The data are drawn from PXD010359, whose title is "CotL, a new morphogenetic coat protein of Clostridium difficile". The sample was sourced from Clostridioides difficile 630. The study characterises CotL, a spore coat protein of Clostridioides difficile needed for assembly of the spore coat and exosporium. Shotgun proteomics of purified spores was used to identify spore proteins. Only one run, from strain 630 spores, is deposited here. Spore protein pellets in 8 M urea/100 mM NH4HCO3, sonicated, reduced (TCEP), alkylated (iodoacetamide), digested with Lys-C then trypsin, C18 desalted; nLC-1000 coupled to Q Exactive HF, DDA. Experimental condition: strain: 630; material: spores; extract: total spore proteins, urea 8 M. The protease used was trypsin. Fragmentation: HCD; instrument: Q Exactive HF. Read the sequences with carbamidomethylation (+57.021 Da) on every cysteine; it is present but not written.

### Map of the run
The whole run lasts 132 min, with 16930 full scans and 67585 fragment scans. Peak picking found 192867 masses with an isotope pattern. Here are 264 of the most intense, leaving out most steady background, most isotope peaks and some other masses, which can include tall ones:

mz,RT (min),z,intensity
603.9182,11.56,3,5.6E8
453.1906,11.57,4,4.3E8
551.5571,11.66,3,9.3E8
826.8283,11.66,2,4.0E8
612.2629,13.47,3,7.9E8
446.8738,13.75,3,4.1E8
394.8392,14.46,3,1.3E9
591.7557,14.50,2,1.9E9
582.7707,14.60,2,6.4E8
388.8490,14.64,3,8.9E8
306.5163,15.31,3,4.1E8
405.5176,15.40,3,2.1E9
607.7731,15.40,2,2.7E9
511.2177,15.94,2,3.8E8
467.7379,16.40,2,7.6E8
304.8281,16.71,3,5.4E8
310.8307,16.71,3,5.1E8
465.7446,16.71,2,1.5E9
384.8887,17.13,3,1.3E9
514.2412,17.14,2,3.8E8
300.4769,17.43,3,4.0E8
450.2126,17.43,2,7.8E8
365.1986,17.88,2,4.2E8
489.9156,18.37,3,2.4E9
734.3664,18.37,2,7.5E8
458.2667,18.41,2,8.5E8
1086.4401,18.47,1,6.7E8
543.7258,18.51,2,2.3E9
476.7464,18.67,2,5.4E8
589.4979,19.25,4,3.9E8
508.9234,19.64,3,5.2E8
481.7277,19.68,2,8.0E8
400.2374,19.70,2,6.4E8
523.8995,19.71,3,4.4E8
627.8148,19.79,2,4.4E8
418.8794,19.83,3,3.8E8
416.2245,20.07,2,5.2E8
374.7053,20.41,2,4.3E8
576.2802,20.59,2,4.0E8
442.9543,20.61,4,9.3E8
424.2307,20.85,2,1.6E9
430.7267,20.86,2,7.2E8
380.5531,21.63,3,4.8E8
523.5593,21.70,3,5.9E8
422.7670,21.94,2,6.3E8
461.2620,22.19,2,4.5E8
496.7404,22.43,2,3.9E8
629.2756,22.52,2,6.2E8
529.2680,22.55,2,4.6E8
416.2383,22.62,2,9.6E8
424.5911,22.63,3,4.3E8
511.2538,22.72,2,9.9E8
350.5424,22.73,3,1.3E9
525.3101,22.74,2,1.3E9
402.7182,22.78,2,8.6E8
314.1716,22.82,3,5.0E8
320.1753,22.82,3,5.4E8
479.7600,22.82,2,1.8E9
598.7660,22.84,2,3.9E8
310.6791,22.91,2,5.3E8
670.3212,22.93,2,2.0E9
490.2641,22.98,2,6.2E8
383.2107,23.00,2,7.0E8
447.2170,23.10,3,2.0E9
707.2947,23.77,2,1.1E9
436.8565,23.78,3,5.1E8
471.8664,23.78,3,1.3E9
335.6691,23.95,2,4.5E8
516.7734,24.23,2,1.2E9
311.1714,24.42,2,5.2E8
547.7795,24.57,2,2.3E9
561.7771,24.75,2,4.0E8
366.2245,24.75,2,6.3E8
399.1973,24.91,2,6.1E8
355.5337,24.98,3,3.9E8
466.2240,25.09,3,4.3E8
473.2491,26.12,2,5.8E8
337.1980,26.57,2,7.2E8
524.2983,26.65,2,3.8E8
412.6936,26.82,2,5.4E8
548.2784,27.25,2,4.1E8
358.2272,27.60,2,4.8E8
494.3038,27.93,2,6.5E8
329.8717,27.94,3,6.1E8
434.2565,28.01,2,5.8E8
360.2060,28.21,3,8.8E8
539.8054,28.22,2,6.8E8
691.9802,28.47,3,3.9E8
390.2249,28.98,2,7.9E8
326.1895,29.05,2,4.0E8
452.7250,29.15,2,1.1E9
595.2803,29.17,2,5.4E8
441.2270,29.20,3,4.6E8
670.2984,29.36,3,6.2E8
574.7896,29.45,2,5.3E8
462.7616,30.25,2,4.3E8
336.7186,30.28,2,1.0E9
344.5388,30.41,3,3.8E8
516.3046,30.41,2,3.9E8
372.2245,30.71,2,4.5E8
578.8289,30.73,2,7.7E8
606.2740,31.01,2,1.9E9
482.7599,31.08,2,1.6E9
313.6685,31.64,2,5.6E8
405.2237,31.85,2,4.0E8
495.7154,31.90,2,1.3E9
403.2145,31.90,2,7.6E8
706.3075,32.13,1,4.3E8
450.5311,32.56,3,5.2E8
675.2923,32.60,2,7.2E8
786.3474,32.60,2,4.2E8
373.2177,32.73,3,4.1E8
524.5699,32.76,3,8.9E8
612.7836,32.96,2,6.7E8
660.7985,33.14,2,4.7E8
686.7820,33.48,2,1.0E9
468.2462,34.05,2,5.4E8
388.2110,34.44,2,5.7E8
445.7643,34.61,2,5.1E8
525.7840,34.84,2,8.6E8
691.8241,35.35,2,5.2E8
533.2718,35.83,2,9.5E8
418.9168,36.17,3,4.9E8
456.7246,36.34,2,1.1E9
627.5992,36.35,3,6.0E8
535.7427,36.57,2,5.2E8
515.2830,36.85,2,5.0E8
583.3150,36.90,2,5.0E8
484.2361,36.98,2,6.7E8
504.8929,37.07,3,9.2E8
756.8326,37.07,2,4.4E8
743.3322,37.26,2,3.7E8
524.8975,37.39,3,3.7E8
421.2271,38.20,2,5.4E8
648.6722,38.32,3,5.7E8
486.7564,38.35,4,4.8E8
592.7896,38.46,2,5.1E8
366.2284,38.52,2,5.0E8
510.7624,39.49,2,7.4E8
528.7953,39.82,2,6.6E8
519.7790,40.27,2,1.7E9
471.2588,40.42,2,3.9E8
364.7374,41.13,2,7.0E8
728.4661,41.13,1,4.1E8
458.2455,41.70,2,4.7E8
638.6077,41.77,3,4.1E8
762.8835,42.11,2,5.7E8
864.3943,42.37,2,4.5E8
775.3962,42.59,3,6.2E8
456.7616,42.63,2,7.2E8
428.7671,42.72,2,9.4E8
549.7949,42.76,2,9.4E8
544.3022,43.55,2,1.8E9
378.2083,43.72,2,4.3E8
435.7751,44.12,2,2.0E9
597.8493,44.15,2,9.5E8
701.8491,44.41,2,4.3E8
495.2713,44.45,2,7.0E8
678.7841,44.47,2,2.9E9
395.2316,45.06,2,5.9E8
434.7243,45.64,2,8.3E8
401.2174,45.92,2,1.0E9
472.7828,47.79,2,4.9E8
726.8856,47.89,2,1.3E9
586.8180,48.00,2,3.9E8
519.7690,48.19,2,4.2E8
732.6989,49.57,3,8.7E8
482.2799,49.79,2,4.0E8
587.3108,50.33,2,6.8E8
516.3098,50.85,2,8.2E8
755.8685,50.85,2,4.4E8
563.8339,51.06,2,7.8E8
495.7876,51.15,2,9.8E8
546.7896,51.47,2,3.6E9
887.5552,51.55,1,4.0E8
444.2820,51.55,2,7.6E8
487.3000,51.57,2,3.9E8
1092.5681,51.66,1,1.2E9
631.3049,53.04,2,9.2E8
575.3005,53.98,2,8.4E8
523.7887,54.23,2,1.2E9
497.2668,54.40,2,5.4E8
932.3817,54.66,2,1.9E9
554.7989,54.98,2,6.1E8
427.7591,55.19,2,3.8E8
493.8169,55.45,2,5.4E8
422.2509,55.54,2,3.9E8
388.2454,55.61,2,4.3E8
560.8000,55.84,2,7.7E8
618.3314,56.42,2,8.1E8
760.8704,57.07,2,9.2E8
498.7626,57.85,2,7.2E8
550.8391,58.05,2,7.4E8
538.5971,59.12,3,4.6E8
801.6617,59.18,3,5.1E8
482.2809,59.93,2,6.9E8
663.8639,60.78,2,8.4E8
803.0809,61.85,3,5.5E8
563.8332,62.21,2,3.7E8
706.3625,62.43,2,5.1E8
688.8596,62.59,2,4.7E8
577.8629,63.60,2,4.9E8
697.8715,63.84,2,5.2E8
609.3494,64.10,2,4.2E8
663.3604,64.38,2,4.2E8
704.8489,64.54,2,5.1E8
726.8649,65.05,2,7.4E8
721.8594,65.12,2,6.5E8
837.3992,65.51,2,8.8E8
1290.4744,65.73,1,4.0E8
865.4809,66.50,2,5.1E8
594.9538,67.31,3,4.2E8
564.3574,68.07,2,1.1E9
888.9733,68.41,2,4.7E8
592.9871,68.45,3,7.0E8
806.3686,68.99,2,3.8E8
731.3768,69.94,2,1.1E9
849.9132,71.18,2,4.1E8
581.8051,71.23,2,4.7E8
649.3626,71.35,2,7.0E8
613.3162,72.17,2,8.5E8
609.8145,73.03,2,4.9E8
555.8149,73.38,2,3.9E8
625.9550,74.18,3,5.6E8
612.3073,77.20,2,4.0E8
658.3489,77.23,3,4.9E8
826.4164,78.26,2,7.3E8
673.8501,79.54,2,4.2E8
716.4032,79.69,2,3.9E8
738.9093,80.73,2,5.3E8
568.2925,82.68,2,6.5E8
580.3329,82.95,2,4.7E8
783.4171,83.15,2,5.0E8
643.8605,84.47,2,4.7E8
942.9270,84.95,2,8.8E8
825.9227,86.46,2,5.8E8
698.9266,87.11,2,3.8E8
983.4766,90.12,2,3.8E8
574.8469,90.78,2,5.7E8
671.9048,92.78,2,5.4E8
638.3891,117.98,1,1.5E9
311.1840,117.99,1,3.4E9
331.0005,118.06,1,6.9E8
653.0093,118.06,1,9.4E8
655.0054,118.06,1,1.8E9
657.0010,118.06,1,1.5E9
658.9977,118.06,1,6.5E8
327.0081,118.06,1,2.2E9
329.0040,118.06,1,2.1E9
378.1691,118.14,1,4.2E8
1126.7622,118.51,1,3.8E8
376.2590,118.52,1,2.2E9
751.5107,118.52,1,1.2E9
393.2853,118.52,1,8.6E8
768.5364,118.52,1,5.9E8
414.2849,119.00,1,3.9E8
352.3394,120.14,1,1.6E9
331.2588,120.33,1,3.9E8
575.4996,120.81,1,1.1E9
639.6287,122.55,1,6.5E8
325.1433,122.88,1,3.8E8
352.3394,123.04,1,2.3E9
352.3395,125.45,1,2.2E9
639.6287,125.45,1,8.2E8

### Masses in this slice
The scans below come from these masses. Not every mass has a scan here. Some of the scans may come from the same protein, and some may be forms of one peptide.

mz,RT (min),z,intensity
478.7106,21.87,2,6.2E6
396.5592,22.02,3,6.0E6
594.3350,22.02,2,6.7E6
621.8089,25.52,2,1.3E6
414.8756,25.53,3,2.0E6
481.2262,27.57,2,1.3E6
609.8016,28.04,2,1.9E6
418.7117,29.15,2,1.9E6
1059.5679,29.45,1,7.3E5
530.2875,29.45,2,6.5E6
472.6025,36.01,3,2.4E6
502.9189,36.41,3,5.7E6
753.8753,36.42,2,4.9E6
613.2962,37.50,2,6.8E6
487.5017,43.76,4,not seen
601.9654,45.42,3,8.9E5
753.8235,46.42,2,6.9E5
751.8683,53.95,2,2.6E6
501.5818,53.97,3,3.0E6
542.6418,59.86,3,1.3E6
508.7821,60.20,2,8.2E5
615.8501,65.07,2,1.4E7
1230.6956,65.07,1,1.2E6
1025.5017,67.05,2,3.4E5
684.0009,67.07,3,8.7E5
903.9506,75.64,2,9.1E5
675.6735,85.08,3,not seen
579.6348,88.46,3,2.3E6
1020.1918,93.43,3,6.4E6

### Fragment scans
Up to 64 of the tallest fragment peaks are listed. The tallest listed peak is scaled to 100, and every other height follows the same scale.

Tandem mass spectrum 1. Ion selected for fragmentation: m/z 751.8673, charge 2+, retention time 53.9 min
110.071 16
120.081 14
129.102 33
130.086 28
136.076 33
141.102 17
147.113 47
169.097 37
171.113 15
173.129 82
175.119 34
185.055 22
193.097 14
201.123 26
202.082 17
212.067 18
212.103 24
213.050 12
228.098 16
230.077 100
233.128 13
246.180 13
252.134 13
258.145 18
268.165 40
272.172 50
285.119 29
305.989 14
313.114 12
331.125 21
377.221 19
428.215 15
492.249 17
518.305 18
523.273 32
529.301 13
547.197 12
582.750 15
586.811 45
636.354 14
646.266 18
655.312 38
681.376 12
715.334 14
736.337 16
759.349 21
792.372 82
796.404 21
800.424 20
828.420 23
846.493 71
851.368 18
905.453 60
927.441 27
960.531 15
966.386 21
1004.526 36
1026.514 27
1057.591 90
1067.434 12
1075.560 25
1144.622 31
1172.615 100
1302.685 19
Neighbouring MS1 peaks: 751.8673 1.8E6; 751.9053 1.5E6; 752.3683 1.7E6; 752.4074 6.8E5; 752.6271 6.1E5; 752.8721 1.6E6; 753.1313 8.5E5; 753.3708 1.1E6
Top hit: DNTPAVIHYDMVK (firm)
Peaks accounted for: imm H at 110.071 | y1-H2O at 129.102 | y1-NH3 at 130.086 | imm Y at 136.076 | PA-CO internal at 141.102 | y1 at 147.113 | PA internal at 169.097 | AV internal at 171.113 | a2 at 202.082 | b2-H2O at 212.067 | b2-NH3 at 213.050 | b2 at 230.077 | y2 at 246.180 | PAV internal at 268.165 | b3-H2O at 313.114 | b3 at 331.125 | y3 at 377.221 | y4 at 492.249 | PAVIH internal at 518.305 | HYDM internal at 547.197 | y10^2 at 586.811 | y5 at 655.312 | PAVIHY internal at 681.376 | y6 at 792.372 | y7 at 905.453 | y8 at 1004.526 | y9 at 1075.560 | y10 at 1172.615

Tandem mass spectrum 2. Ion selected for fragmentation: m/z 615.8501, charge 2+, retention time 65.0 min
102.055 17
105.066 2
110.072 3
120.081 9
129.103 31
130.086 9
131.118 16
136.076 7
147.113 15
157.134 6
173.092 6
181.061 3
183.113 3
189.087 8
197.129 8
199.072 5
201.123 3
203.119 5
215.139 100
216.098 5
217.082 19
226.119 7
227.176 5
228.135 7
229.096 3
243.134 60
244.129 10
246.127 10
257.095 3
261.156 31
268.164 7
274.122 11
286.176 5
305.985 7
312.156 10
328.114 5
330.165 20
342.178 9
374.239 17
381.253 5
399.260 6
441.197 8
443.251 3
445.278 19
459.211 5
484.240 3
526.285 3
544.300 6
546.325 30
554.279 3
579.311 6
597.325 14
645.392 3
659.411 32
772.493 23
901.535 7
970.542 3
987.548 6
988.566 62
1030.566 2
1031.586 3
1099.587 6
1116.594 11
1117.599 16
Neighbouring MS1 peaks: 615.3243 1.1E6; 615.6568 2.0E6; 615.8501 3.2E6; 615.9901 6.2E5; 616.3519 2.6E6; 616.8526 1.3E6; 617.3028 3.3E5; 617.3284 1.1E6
Top hit: LESELLTAINK (firm)
Peaks accounted for: imm E at 102.055 | y1-H2O at 129.103 | y1-NH3 at 130.086 | y1 at 147.113 | TA internal at 173.092 | ES-CO internal at 189.087 | ES-H2O internal at 199.072 | a2 at 215.139 | ES internal at 217.082 | LL internal at 227.176 | IN internal at 228.135 | b2 at 243.134 | y2-NH3 at 244.129 | y2 at 261.156 | LTA-H2O internal at 268.164 | LTA internal at 286.176 | b3-H2O at 312.156 | b3 at 330.165 | y3 at 374.239 | LLTA internal at 399.260 | b4-H2O at 441.197 | SELL internal at 443.251 | y4 at 445.278 | b4 at 459.211 | y5 at 546.325 | b5-H2O at 554.279 | y6 at 659.411 | y7 at 772.493 | y8 at 901.535 | b9 at 970.542 | y9 at 988.566 | y10-H2O at 1099.587 | y10 at 1117.599

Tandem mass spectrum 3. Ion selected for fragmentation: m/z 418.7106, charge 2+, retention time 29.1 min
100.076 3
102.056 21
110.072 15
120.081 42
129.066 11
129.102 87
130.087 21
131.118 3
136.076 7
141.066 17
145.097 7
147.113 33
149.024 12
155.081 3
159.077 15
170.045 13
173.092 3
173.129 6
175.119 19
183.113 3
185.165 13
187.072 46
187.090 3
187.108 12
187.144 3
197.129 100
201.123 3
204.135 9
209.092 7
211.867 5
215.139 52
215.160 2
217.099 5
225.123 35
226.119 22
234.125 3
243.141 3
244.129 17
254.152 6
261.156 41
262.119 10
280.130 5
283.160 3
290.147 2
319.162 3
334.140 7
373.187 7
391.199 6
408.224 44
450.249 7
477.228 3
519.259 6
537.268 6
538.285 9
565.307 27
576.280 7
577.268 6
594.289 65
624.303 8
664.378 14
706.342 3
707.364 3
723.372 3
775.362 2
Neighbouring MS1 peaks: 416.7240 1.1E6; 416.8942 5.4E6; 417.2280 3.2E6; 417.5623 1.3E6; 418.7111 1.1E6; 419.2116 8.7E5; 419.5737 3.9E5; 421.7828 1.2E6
Top hit: ELGEFNK (firm)
Peaks accounted for: a1 at 102.056 | imm F at 120.081 | y1-H2O at 129.102 | y1-NH3 at 130.087 | y1 at 147.113 | GE-CO internal at 159.077 | GE internal at 187.072 | a2 at 215.139 | b2-H2O at 225.123 | FN-CO internal at 234.125 | y2-NH3 at 244.129 | y2 at 261.156 | FN internal at 262.119 | GEF internal at 334.140 | y3-NH3 at 391.199 | y3 at 408.224 | y4-H2O at 519.259 | y4 at 537.268 | y5-H2O at 576.280 | y5-NH3 at 577.268 | y5 at 594.289

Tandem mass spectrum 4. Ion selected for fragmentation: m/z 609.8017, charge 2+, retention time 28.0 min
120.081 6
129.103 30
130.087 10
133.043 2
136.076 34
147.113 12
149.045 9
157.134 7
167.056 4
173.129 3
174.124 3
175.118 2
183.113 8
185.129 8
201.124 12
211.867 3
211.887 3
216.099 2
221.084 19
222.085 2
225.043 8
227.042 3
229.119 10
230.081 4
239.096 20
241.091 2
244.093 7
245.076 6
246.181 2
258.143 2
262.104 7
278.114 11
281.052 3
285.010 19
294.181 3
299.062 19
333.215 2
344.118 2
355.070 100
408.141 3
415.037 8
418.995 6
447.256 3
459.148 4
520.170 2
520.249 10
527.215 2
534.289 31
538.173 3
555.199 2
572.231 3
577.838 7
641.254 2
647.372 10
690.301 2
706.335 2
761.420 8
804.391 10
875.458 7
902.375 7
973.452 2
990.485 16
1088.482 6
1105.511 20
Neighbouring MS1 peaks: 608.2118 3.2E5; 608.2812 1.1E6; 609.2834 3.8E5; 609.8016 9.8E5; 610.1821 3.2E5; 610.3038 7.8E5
Top hit: IDDNNISNSVK (firm)
Peaks accounted for: y1-H2O at 129.103 | y1-NH3 at 130.087 | y1 at 147.113 | a2 at 201.124 | b2 at 229.119 | y2 at 246.181 | y3 at 333.215 | DNN internal at 344.118 | y4 at 447.256 | DDNN internal at 459.148 | y5 at 534.289 | b5 at 572.231 | y6 at 647.372 | y7 at 761.420 | y8 at 875.458 | y9-NH3 at 973.452 | y9 at 990.485 | y10-NH3 at 1088.482 | y10 at 1105.511

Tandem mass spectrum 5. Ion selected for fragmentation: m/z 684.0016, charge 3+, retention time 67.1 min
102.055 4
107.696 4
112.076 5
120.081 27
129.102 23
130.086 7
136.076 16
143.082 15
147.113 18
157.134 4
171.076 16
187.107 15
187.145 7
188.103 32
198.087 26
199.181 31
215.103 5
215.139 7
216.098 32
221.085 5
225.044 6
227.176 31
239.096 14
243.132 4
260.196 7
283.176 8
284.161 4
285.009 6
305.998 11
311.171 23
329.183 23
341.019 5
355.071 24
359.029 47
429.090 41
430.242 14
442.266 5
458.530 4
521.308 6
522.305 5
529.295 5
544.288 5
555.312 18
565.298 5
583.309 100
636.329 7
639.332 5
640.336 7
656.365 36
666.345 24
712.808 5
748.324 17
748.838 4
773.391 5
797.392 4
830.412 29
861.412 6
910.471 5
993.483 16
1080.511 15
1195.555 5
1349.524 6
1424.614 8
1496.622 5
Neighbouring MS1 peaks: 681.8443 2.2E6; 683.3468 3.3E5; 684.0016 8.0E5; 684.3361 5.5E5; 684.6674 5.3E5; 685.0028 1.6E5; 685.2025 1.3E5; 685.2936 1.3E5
Top hit: NTILLADNDSYGHDNFLK (firm)
Peaks accounted for: imm F at 120.081 | y1-H2O at 129.102 | y1-NH3 at 130.086 | imm Y at 136.076 | y1 at 147.113 | a2 at 188.103 | b2-H2O at 198.087 | b2 at 216.098 | y2 at 260.196 | b3-H2O at 311.171 | b3 at 329.183 | b4 at 442.266 | y4 at 521.308 | y5 at 636.329 | y12^2 at 712.808 | y13^2 at 748.324 | y6 at 773.391 | y7 at 830.412 | y15^2 at 861.412 | y8 at 993.483 | y9 at 1080.511 | y10 at 1195.555 | y12 at 1424.614

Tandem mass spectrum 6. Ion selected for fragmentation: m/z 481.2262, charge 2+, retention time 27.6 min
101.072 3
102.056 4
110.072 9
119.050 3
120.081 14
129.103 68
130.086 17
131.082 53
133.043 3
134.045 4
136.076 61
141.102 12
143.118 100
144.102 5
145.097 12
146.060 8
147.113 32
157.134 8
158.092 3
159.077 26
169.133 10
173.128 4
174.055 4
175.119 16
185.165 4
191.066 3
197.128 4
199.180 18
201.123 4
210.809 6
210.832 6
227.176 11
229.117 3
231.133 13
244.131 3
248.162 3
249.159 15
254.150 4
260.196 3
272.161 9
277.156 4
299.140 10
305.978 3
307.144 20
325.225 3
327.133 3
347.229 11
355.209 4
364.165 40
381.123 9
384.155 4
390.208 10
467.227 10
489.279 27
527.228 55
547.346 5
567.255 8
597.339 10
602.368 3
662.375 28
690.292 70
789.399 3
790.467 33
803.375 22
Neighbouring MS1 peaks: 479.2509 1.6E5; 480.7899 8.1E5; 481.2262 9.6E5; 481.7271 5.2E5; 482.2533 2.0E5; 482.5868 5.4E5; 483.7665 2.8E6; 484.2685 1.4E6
Top hit: SAIYYGCK (firm)
Peaks accounted for: y1-H2O at 129.103 | y1-NH3 at 130.086 | a2 at 131.082 | imm C(cam) at 133.043 | imm Y at 136.076 | y1 at 147.113 | b2 at 159.077 | IY-CO internal at 249.159 | b3-H2O at 254.150 | b3 at 272.161 | IY internal at 277.156 | YY-CO internal at 299.140 | y2 at 307.144 | YY internal at 327.133 | y3 at 364.165 | YGC internal at 381.123 | YYG internal at 384.155 | y4 at 527.228 | y5 at 690.292 | y6 at 803.375

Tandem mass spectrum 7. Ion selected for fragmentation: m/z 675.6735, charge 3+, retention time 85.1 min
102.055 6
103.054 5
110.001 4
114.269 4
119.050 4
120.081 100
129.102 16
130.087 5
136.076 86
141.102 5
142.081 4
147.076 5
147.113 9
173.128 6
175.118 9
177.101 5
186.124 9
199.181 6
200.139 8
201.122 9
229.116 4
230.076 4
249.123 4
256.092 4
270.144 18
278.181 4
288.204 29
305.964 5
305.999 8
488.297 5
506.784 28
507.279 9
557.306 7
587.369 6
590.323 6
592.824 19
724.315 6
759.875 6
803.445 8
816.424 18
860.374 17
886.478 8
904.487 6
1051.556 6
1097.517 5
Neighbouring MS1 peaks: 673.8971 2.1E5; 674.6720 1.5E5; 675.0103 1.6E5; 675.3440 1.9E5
Top hit: unassigned

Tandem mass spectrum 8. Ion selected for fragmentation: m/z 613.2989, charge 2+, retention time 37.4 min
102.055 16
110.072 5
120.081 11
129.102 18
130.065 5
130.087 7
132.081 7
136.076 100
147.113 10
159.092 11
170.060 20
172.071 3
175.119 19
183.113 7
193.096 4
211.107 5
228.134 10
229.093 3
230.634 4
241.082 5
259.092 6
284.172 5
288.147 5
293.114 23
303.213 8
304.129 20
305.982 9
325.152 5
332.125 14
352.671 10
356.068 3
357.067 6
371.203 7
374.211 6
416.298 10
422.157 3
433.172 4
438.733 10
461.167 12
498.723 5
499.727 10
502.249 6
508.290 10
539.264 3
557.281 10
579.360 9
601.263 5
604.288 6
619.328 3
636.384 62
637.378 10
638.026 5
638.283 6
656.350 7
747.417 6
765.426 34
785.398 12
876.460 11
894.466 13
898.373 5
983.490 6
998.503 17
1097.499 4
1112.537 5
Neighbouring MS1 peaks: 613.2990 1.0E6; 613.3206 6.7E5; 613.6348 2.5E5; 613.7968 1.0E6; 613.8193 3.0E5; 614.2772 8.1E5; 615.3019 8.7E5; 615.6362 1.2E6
Top hit: (pyro)-QGYEEGYLRK (firm)
Peaks accounted for: imm E at 102.055 | y1-H2O at 129.102 | y1-NH3 at 130.087 | imm Y at 136.076 | y1 at 147.113 | EE-H2O internal at 241.082 | EE internal at 259.092 | YE internal at 293.114 | y2 at 303.213 | a3 at 304.129 | b3 at 332.125 | y6-H2O^2 at 374.211 | y3 at 416.298 | YEE internal at 422.157 | a4 at 433.172 | y7-H2O^2 at 438.733 | b4 at 461.167 | y4 at 579.360 | precursor-H2O^2 at 604.288 | y5 at 636.384 | y6-H2O at 747.417 | y6 at 765.426 | y7-H2O at 876.460 | y7 at 894.466

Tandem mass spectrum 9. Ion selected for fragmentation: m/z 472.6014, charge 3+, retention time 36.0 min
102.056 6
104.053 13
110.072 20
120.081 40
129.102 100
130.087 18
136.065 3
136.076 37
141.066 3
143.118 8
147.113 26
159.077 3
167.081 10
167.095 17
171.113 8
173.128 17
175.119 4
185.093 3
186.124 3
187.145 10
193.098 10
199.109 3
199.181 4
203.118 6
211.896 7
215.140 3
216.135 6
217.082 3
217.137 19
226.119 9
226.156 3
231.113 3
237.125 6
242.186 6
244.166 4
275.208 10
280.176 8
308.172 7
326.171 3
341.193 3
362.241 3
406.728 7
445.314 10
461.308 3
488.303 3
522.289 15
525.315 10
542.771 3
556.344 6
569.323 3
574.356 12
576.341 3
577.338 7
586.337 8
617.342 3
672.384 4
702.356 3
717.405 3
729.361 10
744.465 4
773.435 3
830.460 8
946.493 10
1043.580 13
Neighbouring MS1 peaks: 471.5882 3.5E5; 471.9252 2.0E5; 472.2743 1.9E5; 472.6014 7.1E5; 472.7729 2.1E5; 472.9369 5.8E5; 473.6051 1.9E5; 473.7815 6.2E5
Top hit: MLKPSDGLEGIKK (firm)
Peaks accounted for: imm E at 102.056 | imm M at 104.053 | y1-H2O at 129.102 | y1-NH3 at 130.087 | y1 at 147.113 | a2 at 217.137 | y2 at 275.208 | y4 at 445.314 | y10^2 at 522.289 | y5-H2O at 556.344 | y5 at 574.356 | y11-H2O^2 at 577.338 | y11^2 at 586.337 | b7 at 729.361 | y7 at 744.465 | y10 at 1043.580

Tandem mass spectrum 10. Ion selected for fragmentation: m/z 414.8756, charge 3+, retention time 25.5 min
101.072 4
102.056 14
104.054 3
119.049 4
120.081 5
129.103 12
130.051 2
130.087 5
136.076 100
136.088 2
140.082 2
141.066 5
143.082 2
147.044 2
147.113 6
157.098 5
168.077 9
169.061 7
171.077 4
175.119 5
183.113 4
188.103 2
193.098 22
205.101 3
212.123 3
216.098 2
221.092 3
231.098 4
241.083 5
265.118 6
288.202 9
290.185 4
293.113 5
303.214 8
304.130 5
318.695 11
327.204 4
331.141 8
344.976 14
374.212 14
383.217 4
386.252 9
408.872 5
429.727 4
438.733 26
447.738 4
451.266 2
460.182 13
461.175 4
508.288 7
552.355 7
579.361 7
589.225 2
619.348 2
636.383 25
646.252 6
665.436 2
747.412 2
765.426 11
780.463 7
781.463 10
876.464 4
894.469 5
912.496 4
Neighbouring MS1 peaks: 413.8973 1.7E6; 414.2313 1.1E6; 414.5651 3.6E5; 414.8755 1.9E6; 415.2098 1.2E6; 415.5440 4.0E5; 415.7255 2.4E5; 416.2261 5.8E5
Relative to scan 8, the neutral mass is about 17.02 Da heavier. Shared peaks include that scan's y1, y2, y4, y5, y6 and y7.
Top hit: QGYEEGYLRK (firm)
Peaks accounted for: a1 at 101.072 | imm E at 102.056 | y1-H2O at 129.103 | y1-NH3 at 130.087 | imm Y at 136.076 | y1 at 147.113 | b2-H2O at 168.077 | b2-NH3 at 169.061 | GY-CO internal at 193.098 | GY internal at 221.092 | YE-CO internal at 265.118 | y4^2 at 290.185 | YE internal at 293.113 | y2 at 303.214 | y5^2 at 318.695 | b3-H2O at 331.141 | y6-H2O^2 at 374.212 | y6^2 at 383.217 | precursor-H2O^3 at 408.872 | y7-H2O^2 at 438.733 | y7^2 at 447.738 | b4-H2O at 460.182 | y4 at 579.361 | b5-H2O at 589.225 | y5 at 636.383 | b6-H2O at 646.252 | y6-H2O at 747.412 | y6 at 765.426 | y7-H2O at 876.464 | y7 at 894.469

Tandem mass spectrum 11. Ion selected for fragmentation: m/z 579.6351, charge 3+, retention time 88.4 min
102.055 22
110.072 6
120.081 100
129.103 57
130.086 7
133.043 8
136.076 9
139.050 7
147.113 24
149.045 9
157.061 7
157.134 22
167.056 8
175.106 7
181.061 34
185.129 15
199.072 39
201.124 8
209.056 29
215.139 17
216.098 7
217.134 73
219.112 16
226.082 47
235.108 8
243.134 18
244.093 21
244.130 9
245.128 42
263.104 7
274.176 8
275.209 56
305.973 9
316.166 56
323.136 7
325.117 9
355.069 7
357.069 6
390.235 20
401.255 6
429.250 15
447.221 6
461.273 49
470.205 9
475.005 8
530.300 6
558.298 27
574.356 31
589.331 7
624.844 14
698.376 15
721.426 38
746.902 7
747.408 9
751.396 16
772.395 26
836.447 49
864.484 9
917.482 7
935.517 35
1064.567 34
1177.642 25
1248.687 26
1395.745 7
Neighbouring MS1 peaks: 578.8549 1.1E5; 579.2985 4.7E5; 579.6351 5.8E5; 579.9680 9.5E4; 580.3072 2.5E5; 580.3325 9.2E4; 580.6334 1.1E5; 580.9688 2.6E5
Top hit: not identified

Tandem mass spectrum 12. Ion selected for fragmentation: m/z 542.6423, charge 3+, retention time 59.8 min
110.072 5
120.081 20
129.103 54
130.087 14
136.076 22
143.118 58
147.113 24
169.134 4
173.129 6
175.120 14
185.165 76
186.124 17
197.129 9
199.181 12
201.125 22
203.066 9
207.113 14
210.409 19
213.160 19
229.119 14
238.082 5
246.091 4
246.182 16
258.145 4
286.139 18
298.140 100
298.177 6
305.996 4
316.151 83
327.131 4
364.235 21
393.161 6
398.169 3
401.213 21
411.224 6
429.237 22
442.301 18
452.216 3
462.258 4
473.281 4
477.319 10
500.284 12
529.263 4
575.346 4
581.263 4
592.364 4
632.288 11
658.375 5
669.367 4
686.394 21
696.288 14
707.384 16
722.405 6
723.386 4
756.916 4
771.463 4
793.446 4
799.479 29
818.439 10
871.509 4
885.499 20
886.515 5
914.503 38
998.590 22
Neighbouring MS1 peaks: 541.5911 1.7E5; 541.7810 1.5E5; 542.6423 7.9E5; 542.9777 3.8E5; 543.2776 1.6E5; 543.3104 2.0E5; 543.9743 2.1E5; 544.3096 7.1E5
Top hit: LVDDGKLNLDTPVVK (firm)
Peaks accounted for: y1-H2O at 129.103 | y1-NH3 at 130.087 | y1 at 147.113 | y3^2 at 173.129 | a2 at 185.165 | b2 at 213.160 | y2 at 246.182 | TPV internal at 298.177 | y4 at 442.301 | y6 at 658.375 | y13^2 at 707.384 | y14^2 at 756.916 | y7 at 771.463 | y8 at 885.499 | y9 at 998.590

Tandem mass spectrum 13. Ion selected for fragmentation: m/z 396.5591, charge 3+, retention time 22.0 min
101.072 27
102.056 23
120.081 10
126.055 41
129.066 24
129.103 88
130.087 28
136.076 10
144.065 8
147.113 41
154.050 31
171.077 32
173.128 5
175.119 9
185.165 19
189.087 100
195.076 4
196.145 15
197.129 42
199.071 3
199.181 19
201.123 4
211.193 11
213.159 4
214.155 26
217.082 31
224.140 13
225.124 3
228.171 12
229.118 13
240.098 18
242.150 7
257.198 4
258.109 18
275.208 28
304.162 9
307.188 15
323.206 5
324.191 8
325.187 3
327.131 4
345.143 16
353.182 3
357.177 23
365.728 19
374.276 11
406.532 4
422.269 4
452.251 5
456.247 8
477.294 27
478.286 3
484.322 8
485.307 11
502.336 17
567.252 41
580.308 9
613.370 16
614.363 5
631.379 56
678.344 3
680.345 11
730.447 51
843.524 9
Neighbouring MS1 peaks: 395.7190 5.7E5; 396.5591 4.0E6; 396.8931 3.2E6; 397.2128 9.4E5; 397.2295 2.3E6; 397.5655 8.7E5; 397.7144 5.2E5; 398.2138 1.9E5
Top hit: SEQIVEQVKK (firm)
Peaks accounted for: imm Q at 101.072 | imm E at 102.056 | y1-H2O at 129.103 | y1-NH3 at 130.087 | y1 at 147.113 | IV-CO internal at 185.165 | a2 at 189.087 | b2-H2O at 199.071 | VE-CO internal at 201.123 | IV internal at 213.159 | QI-CO internal at 214.155 | b2 at 217.082 | VK internal at 228.171 | VE internal at 229.118 | EQ-H2O internal at 240.098 | QI internal at 242.150 | y2-H2O at 257.198 | EQ internal at 258.109 | y2 at 275.208 | y5-H2O^2 at 307.188 | b3-H2O at 327.131 | b3 at 345.143 | VEQ internal at 357.177 | y6^2 at 365.728 | y3 at 374.276 | y7^2 at 422.269 | VEQV internal at 456.247 | y8-H2O^2 at 477.294 | y4-H2O at 484.322 | y4-NH3 at 485.307 | y4 at 502.336 | y5-H2O at 613.370 | y5 at 631.379 | y6 at 730.447 | y7 at 843.524

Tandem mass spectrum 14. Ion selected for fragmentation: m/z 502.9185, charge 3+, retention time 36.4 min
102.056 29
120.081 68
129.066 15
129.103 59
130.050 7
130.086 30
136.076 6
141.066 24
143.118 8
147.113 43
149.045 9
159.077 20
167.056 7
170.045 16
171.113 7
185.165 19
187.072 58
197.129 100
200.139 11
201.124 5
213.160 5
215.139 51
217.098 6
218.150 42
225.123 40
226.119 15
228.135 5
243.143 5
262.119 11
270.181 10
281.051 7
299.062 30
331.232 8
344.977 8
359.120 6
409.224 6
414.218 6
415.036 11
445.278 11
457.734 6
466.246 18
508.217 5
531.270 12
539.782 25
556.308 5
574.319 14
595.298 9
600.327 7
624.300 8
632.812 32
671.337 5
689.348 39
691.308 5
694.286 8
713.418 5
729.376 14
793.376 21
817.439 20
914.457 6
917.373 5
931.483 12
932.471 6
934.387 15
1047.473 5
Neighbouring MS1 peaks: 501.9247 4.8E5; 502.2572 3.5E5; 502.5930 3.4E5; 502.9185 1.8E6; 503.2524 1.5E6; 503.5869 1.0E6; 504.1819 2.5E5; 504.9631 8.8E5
Top hit: ELGEFNKDENIAK (firm)
Peaks accounted for: a1 at 102.056 | imm F at 120.081 | y1-H2O at 129.103 | y1-NH3 at 130.086 | LG-CO internal at 143.118 | y1 at 147.113 | GE-CO internal at 159.077 | LG internal at 171.113 | GE internal at 187.072 | y2-H2O at 200.139 | y2-NH3 at 201.124 | a2 at 215.139 | y2 at 218.150 | b2-H2O at 225.123 | NI internal at 228.135 | FN internal at 262.119 | y3 at 331.232 | DEN internal at 359.120 | y7^2 at 409.224 | y4 at 445.278 | y8-NH3^2 at 457.734 | y8^2 at 466.246 | y9-NH3^2 at 531.270 | y9^2 at 539.782 | y5-H2O at 556.308 | y5 at 574.319 | y10-H2O^2 at 595.298 | y11-NH3^2 at 624.300 | y11^2 at 632.812 | y6-H2O at 671.337 | y6 at 689.348 | y7 at 817.439 | y8-NH3 at 914.457 | y8 at 931.483

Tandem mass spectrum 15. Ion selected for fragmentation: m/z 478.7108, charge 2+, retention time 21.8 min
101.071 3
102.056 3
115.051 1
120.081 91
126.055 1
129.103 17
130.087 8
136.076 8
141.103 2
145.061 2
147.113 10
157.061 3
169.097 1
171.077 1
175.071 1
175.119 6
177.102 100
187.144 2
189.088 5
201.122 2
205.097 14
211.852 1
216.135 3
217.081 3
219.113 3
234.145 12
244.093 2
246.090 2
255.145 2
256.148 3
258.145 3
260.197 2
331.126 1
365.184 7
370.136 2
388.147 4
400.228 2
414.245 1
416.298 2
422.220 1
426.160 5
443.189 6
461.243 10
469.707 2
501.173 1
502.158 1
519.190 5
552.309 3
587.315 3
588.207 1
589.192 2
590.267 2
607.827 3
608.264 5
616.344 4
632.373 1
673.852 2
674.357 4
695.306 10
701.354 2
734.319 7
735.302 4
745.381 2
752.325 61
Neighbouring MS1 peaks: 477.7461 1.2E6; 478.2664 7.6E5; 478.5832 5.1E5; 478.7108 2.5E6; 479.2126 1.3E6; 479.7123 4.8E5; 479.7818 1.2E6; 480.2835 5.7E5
Top hit: GFGSENMSK (firm)
Peaks accounted for: imm E at 102.056 | imm F at 120.081 | y1-H2O at 129.103 | y1-NH3 at 130.087 | GS internal at 145.061 | y1 at 147.113 | a2 at 177.102 | SE-CO internal at 189.088 | b2 at 205.097 | y2-H2O at 216.135 | SE internal at 217.081 | y2 at 234.145 | EN internal at 244.093 | NM internal at 246.090 | SEN internal at 331.126 | y3 at 365.184 | GSEN internal at 388.147 | precursor-H2O^2 at 469.707 | y5-H2O at 590.267 | y6 at 695.306 | y7-H2O at 734.319 | y7-NH3 at 735.302 | y7 at 752.325

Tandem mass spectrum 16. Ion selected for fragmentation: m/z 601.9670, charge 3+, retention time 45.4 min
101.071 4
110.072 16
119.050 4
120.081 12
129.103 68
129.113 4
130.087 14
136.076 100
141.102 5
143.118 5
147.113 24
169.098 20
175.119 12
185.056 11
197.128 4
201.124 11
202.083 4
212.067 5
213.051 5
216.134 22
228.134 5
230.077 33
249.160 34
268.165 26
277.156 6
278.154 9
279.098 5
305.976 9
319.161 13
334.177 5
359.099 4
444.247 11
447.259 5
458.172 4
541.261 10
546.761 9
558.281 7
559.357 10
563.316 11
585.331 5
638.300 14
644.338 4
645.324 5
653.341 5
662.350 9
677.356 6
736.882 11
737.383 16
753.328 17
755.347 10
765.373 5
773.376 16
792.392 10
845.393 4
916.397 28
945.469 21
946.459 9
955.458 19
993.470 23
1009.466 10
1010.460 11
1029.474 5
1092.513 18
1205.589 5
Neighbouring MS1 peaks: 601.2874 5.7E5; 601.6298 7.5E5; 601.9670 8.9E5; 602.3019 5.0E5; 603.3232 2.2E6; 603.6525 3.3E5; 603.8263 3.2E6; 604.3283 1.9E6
Top hit: DNTPAVIHYDMVKGDK picked at isotope +1 (firm)
Peaks accounted for: imm H at 110.072 | y1-H2O at 129.103 | y1-NH3 at 130.087 | imm Y at 136.076 | y1 at 147.113 | a2 at 202.083 | b2-H2O at 212.067 | b2-NH3 at 213.051 | b2 at 230.077 | PAV internal at 268.165 | y3 at 319.161 | y4 at 447.259 | y9^2 at 546.761 | y13^2 at 736.882 | y13^2+i at 737.383 | y7 at 792.392 | y8 at 955.458 | b9-H2O at 993.470 | y9 at 1092.513 | y10 at 1205.589

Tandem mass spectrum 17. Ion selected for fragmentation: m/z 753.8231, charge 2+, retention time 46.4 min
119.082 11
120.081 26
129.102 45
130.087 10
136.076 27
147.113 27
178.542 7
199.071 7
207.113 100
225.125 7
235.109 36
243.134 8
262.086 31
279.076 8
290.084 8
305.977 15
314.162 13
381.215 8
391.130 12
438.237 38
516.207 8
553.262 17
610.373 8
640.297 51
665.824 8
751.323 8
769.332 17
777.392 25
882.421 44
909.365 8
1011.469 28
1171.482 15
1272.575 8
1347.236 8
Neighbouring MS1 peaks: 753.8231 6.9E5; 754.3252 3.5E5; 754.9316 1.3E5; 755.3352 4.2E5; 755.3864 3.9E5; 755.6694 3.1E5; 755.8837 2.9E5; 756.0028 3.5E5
Top hit: SFTCELESN(deam)GYAK (firm)
Peaks accounted for: imm F at 120.081 | y1-H2O at 129.102 | y1-NH3 at 130.087 | imm Y at 136.076 | y1 at 147.113 | a2 at 207.113 | EL-H2O internal at 225.125 | b2 at 235.109 | EL internal at 243.134 | TC internal at 262.086 | CE internal at 290.084 | y3 at 381.215 | TCE internal at 391.130 | y4 at 438.237 | y5 at 553.262 | y6 at 640.297 | y7-H2O at 751.323 | y7 at 769.332 | y8 at 882.421 | y9 at 1011.469 | y10 at 1171.482

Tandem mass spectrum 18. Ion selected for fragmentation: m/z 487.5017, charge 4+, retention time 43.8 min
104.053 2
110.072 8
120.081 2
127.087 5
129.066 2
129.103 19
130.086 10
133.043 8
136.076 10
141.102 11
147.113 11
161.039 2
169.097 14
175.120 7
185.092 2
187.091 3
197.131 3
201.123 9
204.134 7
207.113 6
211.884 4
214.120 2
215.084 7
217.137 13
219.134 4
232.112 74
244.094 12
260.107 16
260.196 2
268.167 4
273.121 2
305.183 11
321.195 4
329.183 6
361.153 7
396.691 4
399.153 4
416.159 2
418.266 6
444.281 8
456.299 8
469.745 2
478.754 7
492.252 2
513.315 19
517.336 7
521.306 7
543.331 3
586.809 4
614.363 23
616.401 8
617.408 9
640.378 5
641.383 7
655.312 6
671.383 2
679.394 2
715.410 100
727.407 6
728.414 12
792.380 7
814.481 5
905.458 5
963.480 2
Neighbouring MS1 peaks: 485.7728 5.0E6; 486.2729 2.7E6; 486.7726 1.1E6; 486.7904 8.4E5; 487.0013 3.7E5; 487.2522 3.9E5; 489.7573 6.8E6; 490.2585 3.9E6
Top hit: VNTKDNTPAVIHYDMVK picked at isotope +2 (good); else VNTKDN(deam)TPAVIHYDMVK picked at isotope +1 (speculative)
Deamidation and a 13C precursor both add about 1 Da.
Peaks accounted for under the best match: imm M at 104.053 | imm H at 110.072 | y1-H2O at 129.103 | y1-NH3 at 130.086 | imm Y at 136.076 | y1 at 147.113 | b2 at 214.120 | y6^2 at 396.691 | y4 at 492.252 | y10^2 at 586.809 | y5 at 655.312 | y6 at 792.380 | y7 at 905.458

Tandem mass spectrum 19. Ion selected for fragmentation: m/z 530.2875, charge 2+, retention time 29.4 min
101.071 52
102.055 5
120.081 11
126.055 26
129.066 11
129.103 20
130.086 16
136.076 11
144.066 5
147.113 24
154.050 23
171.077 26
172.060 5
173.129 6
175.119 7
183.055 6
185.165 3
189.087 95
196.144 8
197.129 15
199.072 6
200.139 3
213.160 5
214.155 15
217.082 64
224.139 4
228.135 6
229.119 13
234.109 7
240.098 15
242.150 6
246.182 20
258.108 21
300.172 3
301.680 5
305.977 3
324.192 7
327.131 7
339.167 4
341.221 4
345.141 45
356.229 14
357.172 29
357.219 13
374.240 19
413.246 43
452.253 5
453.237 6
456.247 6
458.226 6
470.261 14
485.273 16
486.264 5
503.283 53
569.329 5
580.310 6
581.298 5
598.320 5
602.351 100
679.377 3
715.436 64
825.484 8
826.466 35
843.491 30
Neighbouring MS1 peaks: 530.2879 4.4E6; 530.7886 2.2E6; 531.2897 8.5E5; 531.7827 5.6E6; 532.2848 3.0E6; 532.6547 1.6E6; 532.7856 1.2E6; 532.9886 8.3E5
Against scan 13, this peptide measures about 128.10 Da lighter. The peaks in common include that scan's b2, b3 and y1. Moved by the same mass, divided by the ion's charge: that scan's y3 to 246.182 (y2 here), y4 to 374.240 (y3 here), y5 to 503.283 (y4 here), y6 to 602.351 (y5 here), y6^2 to 301.680 (y5^2 here).
Top hit: SEQIVEQVK (firm)
Peaks accounted for: imm Q at 101.071 | imm E at 102.055 | y1-H2O at 129.103 | y1-NH3 at 130.086 | y1 at 147.113 | IV-CO internal at 185.165 | a2 at 189.087 | b2-H2O at 199.072 | QV-CO internal at 200.139 | IV internal at 213.160 | QI-CO internal at 214.155 | b2 at 217.082 | QV internal at 228.135 | VE internal at 229.119 | EQ-H2O internal at 240.098 | QI internal at 242.150 | y2 at 246.182 | EQ internal at 258.108 | y5^2 at 301.680 | b3-H2O at 327.131 | QIV internal at 341.221 | b3 at 345.141 | y3-H2O at 356.229 | y3 at 374.240 | y7-H2O^2 at 413.246 | VEQV internal at 456.247 | b4 at 458.226 | EQIV internal at 470.261 | y4-H2O at 485.273 | y4 at 503.283 | y5 at 602.351 | y6 at 715.436 | y7-H2O at 825.484 | y7-NH3 at 826.466 | y7 at 843.491

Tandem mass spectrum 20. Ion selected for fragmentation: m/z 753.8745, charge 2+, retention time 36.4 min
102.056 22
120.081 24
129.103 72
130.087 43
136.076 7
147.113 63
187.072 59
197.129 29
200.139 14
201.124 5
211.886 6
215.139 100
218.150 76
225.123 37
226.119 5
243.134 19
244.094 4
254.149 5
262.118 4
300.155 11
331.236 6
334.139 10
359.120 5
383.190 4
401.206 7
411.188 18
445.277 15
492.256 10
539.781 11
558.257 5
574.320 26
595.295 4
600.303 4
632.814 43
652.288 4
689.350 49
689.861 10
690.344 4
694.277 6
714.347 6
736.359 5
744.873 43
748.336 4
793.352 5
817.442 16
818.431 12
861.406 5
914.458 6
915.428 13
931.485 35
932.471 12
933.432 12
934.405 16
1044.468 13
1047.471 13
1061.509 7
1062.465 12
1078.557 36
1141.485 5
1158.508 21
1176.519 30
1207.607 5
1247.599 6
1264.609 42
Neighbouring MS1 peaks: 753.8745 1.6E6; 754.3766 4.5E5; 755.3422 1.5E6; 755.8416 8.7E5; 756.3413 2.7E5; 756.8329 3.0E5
Same neutral mass as scan 14, in a different charge state and at about the same time. Shared peaks include that scan's y3, y4, y5, y6, y7, y8, y9^2 and y11^2.
Top hit: ELGEFNKDENIAK (firm)
Peaks accounted for: a1 at 102.056 | imm F at 120.081 | y1-H2O at 129.103 | y1-NH3 at 130.087 | y1 at 147.113 | GE internal at 187.072 | y2-H2O at 200.139 | y2-NH3 at 201.124 | a2 at 215.139 | y2 at 218.150 | b2-H2O at 225.123 | b2 at 243.134 | EN internal at 244.094 | FN internal at 262.118 | b3 at 300.155 | y3 at 331.236 | GEF internal at 334.139 | DEN internal at 359.120 | b4-H2O at 411.188 | y4 at 445.277 | y9^2 at 539.781 | b5-H2O at 558.257 | y5 at 574.320 | y10-H2O^2 at 595.295 | y11^2 at 632.814 | y6 at 689.350 | precursor-H2O^2 at 744.873 | y7 at 817.442 | y8-NH3 at 914.458 | b8-H2O at 915.428 | y8 at 931.485 | b8 at 933.432 | b9-H2O at 1044.468 | b9 at 1062.465 | y9 at 1078.557 | b10-H2O at 1158.508 | b10 at 1176.519 | y10 at 1207.607 | y11-NH3 at 1247.599 | y11 at 1264.609

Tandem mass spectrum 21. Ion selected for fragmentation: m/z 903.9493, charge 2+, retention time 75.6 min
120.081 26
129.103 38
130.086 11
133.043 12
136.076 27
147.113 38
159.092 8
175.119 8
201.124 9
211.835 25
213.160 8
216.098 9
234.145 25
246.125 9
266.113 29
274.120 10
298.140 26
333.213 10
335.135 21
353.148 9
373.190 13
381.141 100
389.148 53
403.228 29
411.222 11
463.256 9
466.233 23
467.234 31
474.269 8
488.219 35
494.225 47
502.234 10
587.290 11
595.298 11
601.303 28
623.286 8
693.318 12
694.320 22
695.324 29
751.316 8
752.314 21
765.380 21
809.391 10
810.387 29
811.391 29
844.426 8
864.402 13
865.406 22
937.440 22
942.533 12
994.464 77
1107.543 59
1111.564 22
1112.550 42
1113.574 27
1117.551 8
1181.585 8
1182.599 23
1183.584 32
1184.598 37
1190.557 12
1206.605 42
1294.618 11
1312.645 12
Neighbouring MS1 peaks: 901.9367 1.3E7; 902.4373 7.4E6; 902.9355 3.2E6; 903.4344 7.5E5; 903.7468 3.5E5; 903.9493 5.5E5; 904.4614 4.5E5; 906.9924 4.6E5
Top hit: IDCLVVIGGDGSFAGAQK (good)
Peaks accounted for: imm F at 120.081 | y1-H2O at 129.103 | y1-NH3 at 130.086 | imm C(cam) at 133.043 | y1 at 147.113 | a2 at 201.124 | CLV internal at 373.190 | b3 at 389.148 | y4 at 403.228 | y5 at 474.269 | DCLV internal at 488.219 | b4 at 502.234 | y13-NH3^2 at 595.298 | b5 at 601.303 | y8 at 765.380 | y10 at 937.440 | y11 at 994.464 | y12 at 1107.543 | y13 at 1206.605

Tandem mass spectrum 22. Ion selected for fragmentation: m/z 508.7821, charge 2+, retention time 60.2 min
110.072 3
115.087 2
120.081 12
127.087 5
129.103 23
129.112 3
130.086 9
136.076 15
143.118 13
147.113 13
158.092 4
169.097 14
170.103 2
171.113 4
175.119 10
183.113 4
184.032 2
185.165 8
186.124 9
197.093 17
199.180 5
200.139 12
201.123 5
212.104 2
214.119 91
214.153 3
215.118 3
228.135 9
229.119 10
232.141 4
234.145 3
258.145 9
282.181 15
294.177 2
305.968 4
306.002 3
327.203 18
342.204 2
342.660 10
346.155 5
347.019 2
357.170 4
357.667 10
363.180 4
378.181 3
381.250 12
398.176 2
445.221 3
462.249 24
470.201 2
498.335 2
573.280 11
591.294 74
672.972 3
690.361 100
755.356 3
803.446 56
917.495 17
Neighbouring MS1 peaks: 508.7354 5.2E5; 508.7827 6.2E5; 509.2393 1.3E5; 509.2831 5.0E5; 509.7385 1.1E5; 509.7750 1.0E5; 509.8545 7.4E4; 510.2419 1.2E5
Top hit: VNIVEVMGR (firm)
Peaks accounted for: imm R at 129.112 | y1-NH3 at 158.092 | y1 at 175.119 | a2 at 186.124 | b2-NH3 at 197.093 | NI-CO internal at 200.139 | VE-CO internal at 201.123 | b2 at 214.119 | NI internal at 228.135 | VE internal at 229.119 | y2 at 232.141 | b3 at 327.203 | IVE internal at 342.204 | y3-NH3 at 346.155 | y3 at 363.180 | y4-NH3 at 445.221 | y4 at 462.249 | y5-H2O at 573.280 | y5 at 591.294 | y6 at 690.361 | y7 at 803.446 | y8 at 917.495

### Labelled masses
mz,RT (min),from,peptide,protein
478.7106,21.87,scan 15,GFGSENMSK,fumA
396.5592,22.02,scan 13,SEQIVEQVKK,fumA
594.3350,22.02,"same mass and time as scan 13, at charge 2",SEQIVEQVKK,fumA
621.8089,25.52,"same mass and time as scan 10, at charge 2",QGYEEGYLRK,fumA
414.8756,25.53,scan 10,QGYEEGYLRK,fumA
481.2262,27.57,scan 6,SAIYYGCK,pfkA
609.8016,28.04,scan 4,IDDNNISNSVK,cwp20
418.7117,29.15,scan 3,ELGEFNK,fumA
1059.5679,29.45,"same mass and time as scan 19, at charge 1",SEQIVEQVK,fumA
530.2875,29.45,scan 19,SEQIVEQVK,fumA
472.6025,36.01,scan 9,MLKPSDGLEGIKK,fumA
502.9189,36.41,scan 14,ELGEFNKDENIAK,fumA
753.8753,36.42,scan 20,ELGEFNKDENIAK,fumA
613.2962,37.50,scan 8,(pyro)-QGYEEGYLRK,fumA
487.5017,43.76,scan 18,VNTKDNTPAVIHYDMVK picked at isotope +2,fumA
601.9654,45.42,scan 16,DNTPAVIHYDMVKGDK picked at isotope +1,fumA
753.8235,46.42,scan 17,SFTCELESN(deam)GYAK,cwp20
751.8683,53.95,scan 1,DNTPAVIHYDMVK,fumA
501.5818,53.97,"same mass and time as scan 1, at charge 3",DNTPAVIHYDMVK,fumA
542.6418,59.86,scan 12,LVDDGKLNLDTPVVK,cwp20
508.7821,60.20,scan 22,VNIVEVMGR,pfkA
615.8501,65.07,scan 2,LESELLTAINK,fumA
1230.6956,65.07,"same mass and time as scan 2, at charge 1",LESELLTAINK,fumA
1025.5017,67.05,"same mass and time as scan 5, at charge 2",NTILLADNDSYGHDNFLK,cwp20
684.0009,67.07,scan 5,NTILLADNDSYGHDNFLK,cwp20
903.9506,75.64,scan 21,IDCLVVIGGDGSFAGAQK,pfkA
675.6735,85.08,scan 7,unassigned,-
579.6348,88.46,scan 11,unassigned,-
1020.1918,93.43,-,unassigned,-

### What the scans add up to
- Scans 1, 2, 3, 8, 9, 10, 13, 14, 15, 16, 18, 19 and 20: 11 peptides of Fumarate hydratase class I, subunit A (fumA, Q18AK2). These scans cover residues 6-15, 99-108, 117-136, 145-153, 156-168 and 209-232 of its 279 residues.
- Scans 4, 5, 12 and 17: 4 peptides of Cell surface protein putative penicillin-binding protein cwp20 (cwp20, Q18BY9). These scans cover residues 129-143, 177-194, 520-530 and 632-644 of its 1007 residues.
- Scans 6, 21 and 22: 3 peptides of ATP-dependent 6-phosphofructokinase (pfkA, Q180P4). These scans cover residues 26-33, 94-111 and 163-171 of its 319 residues.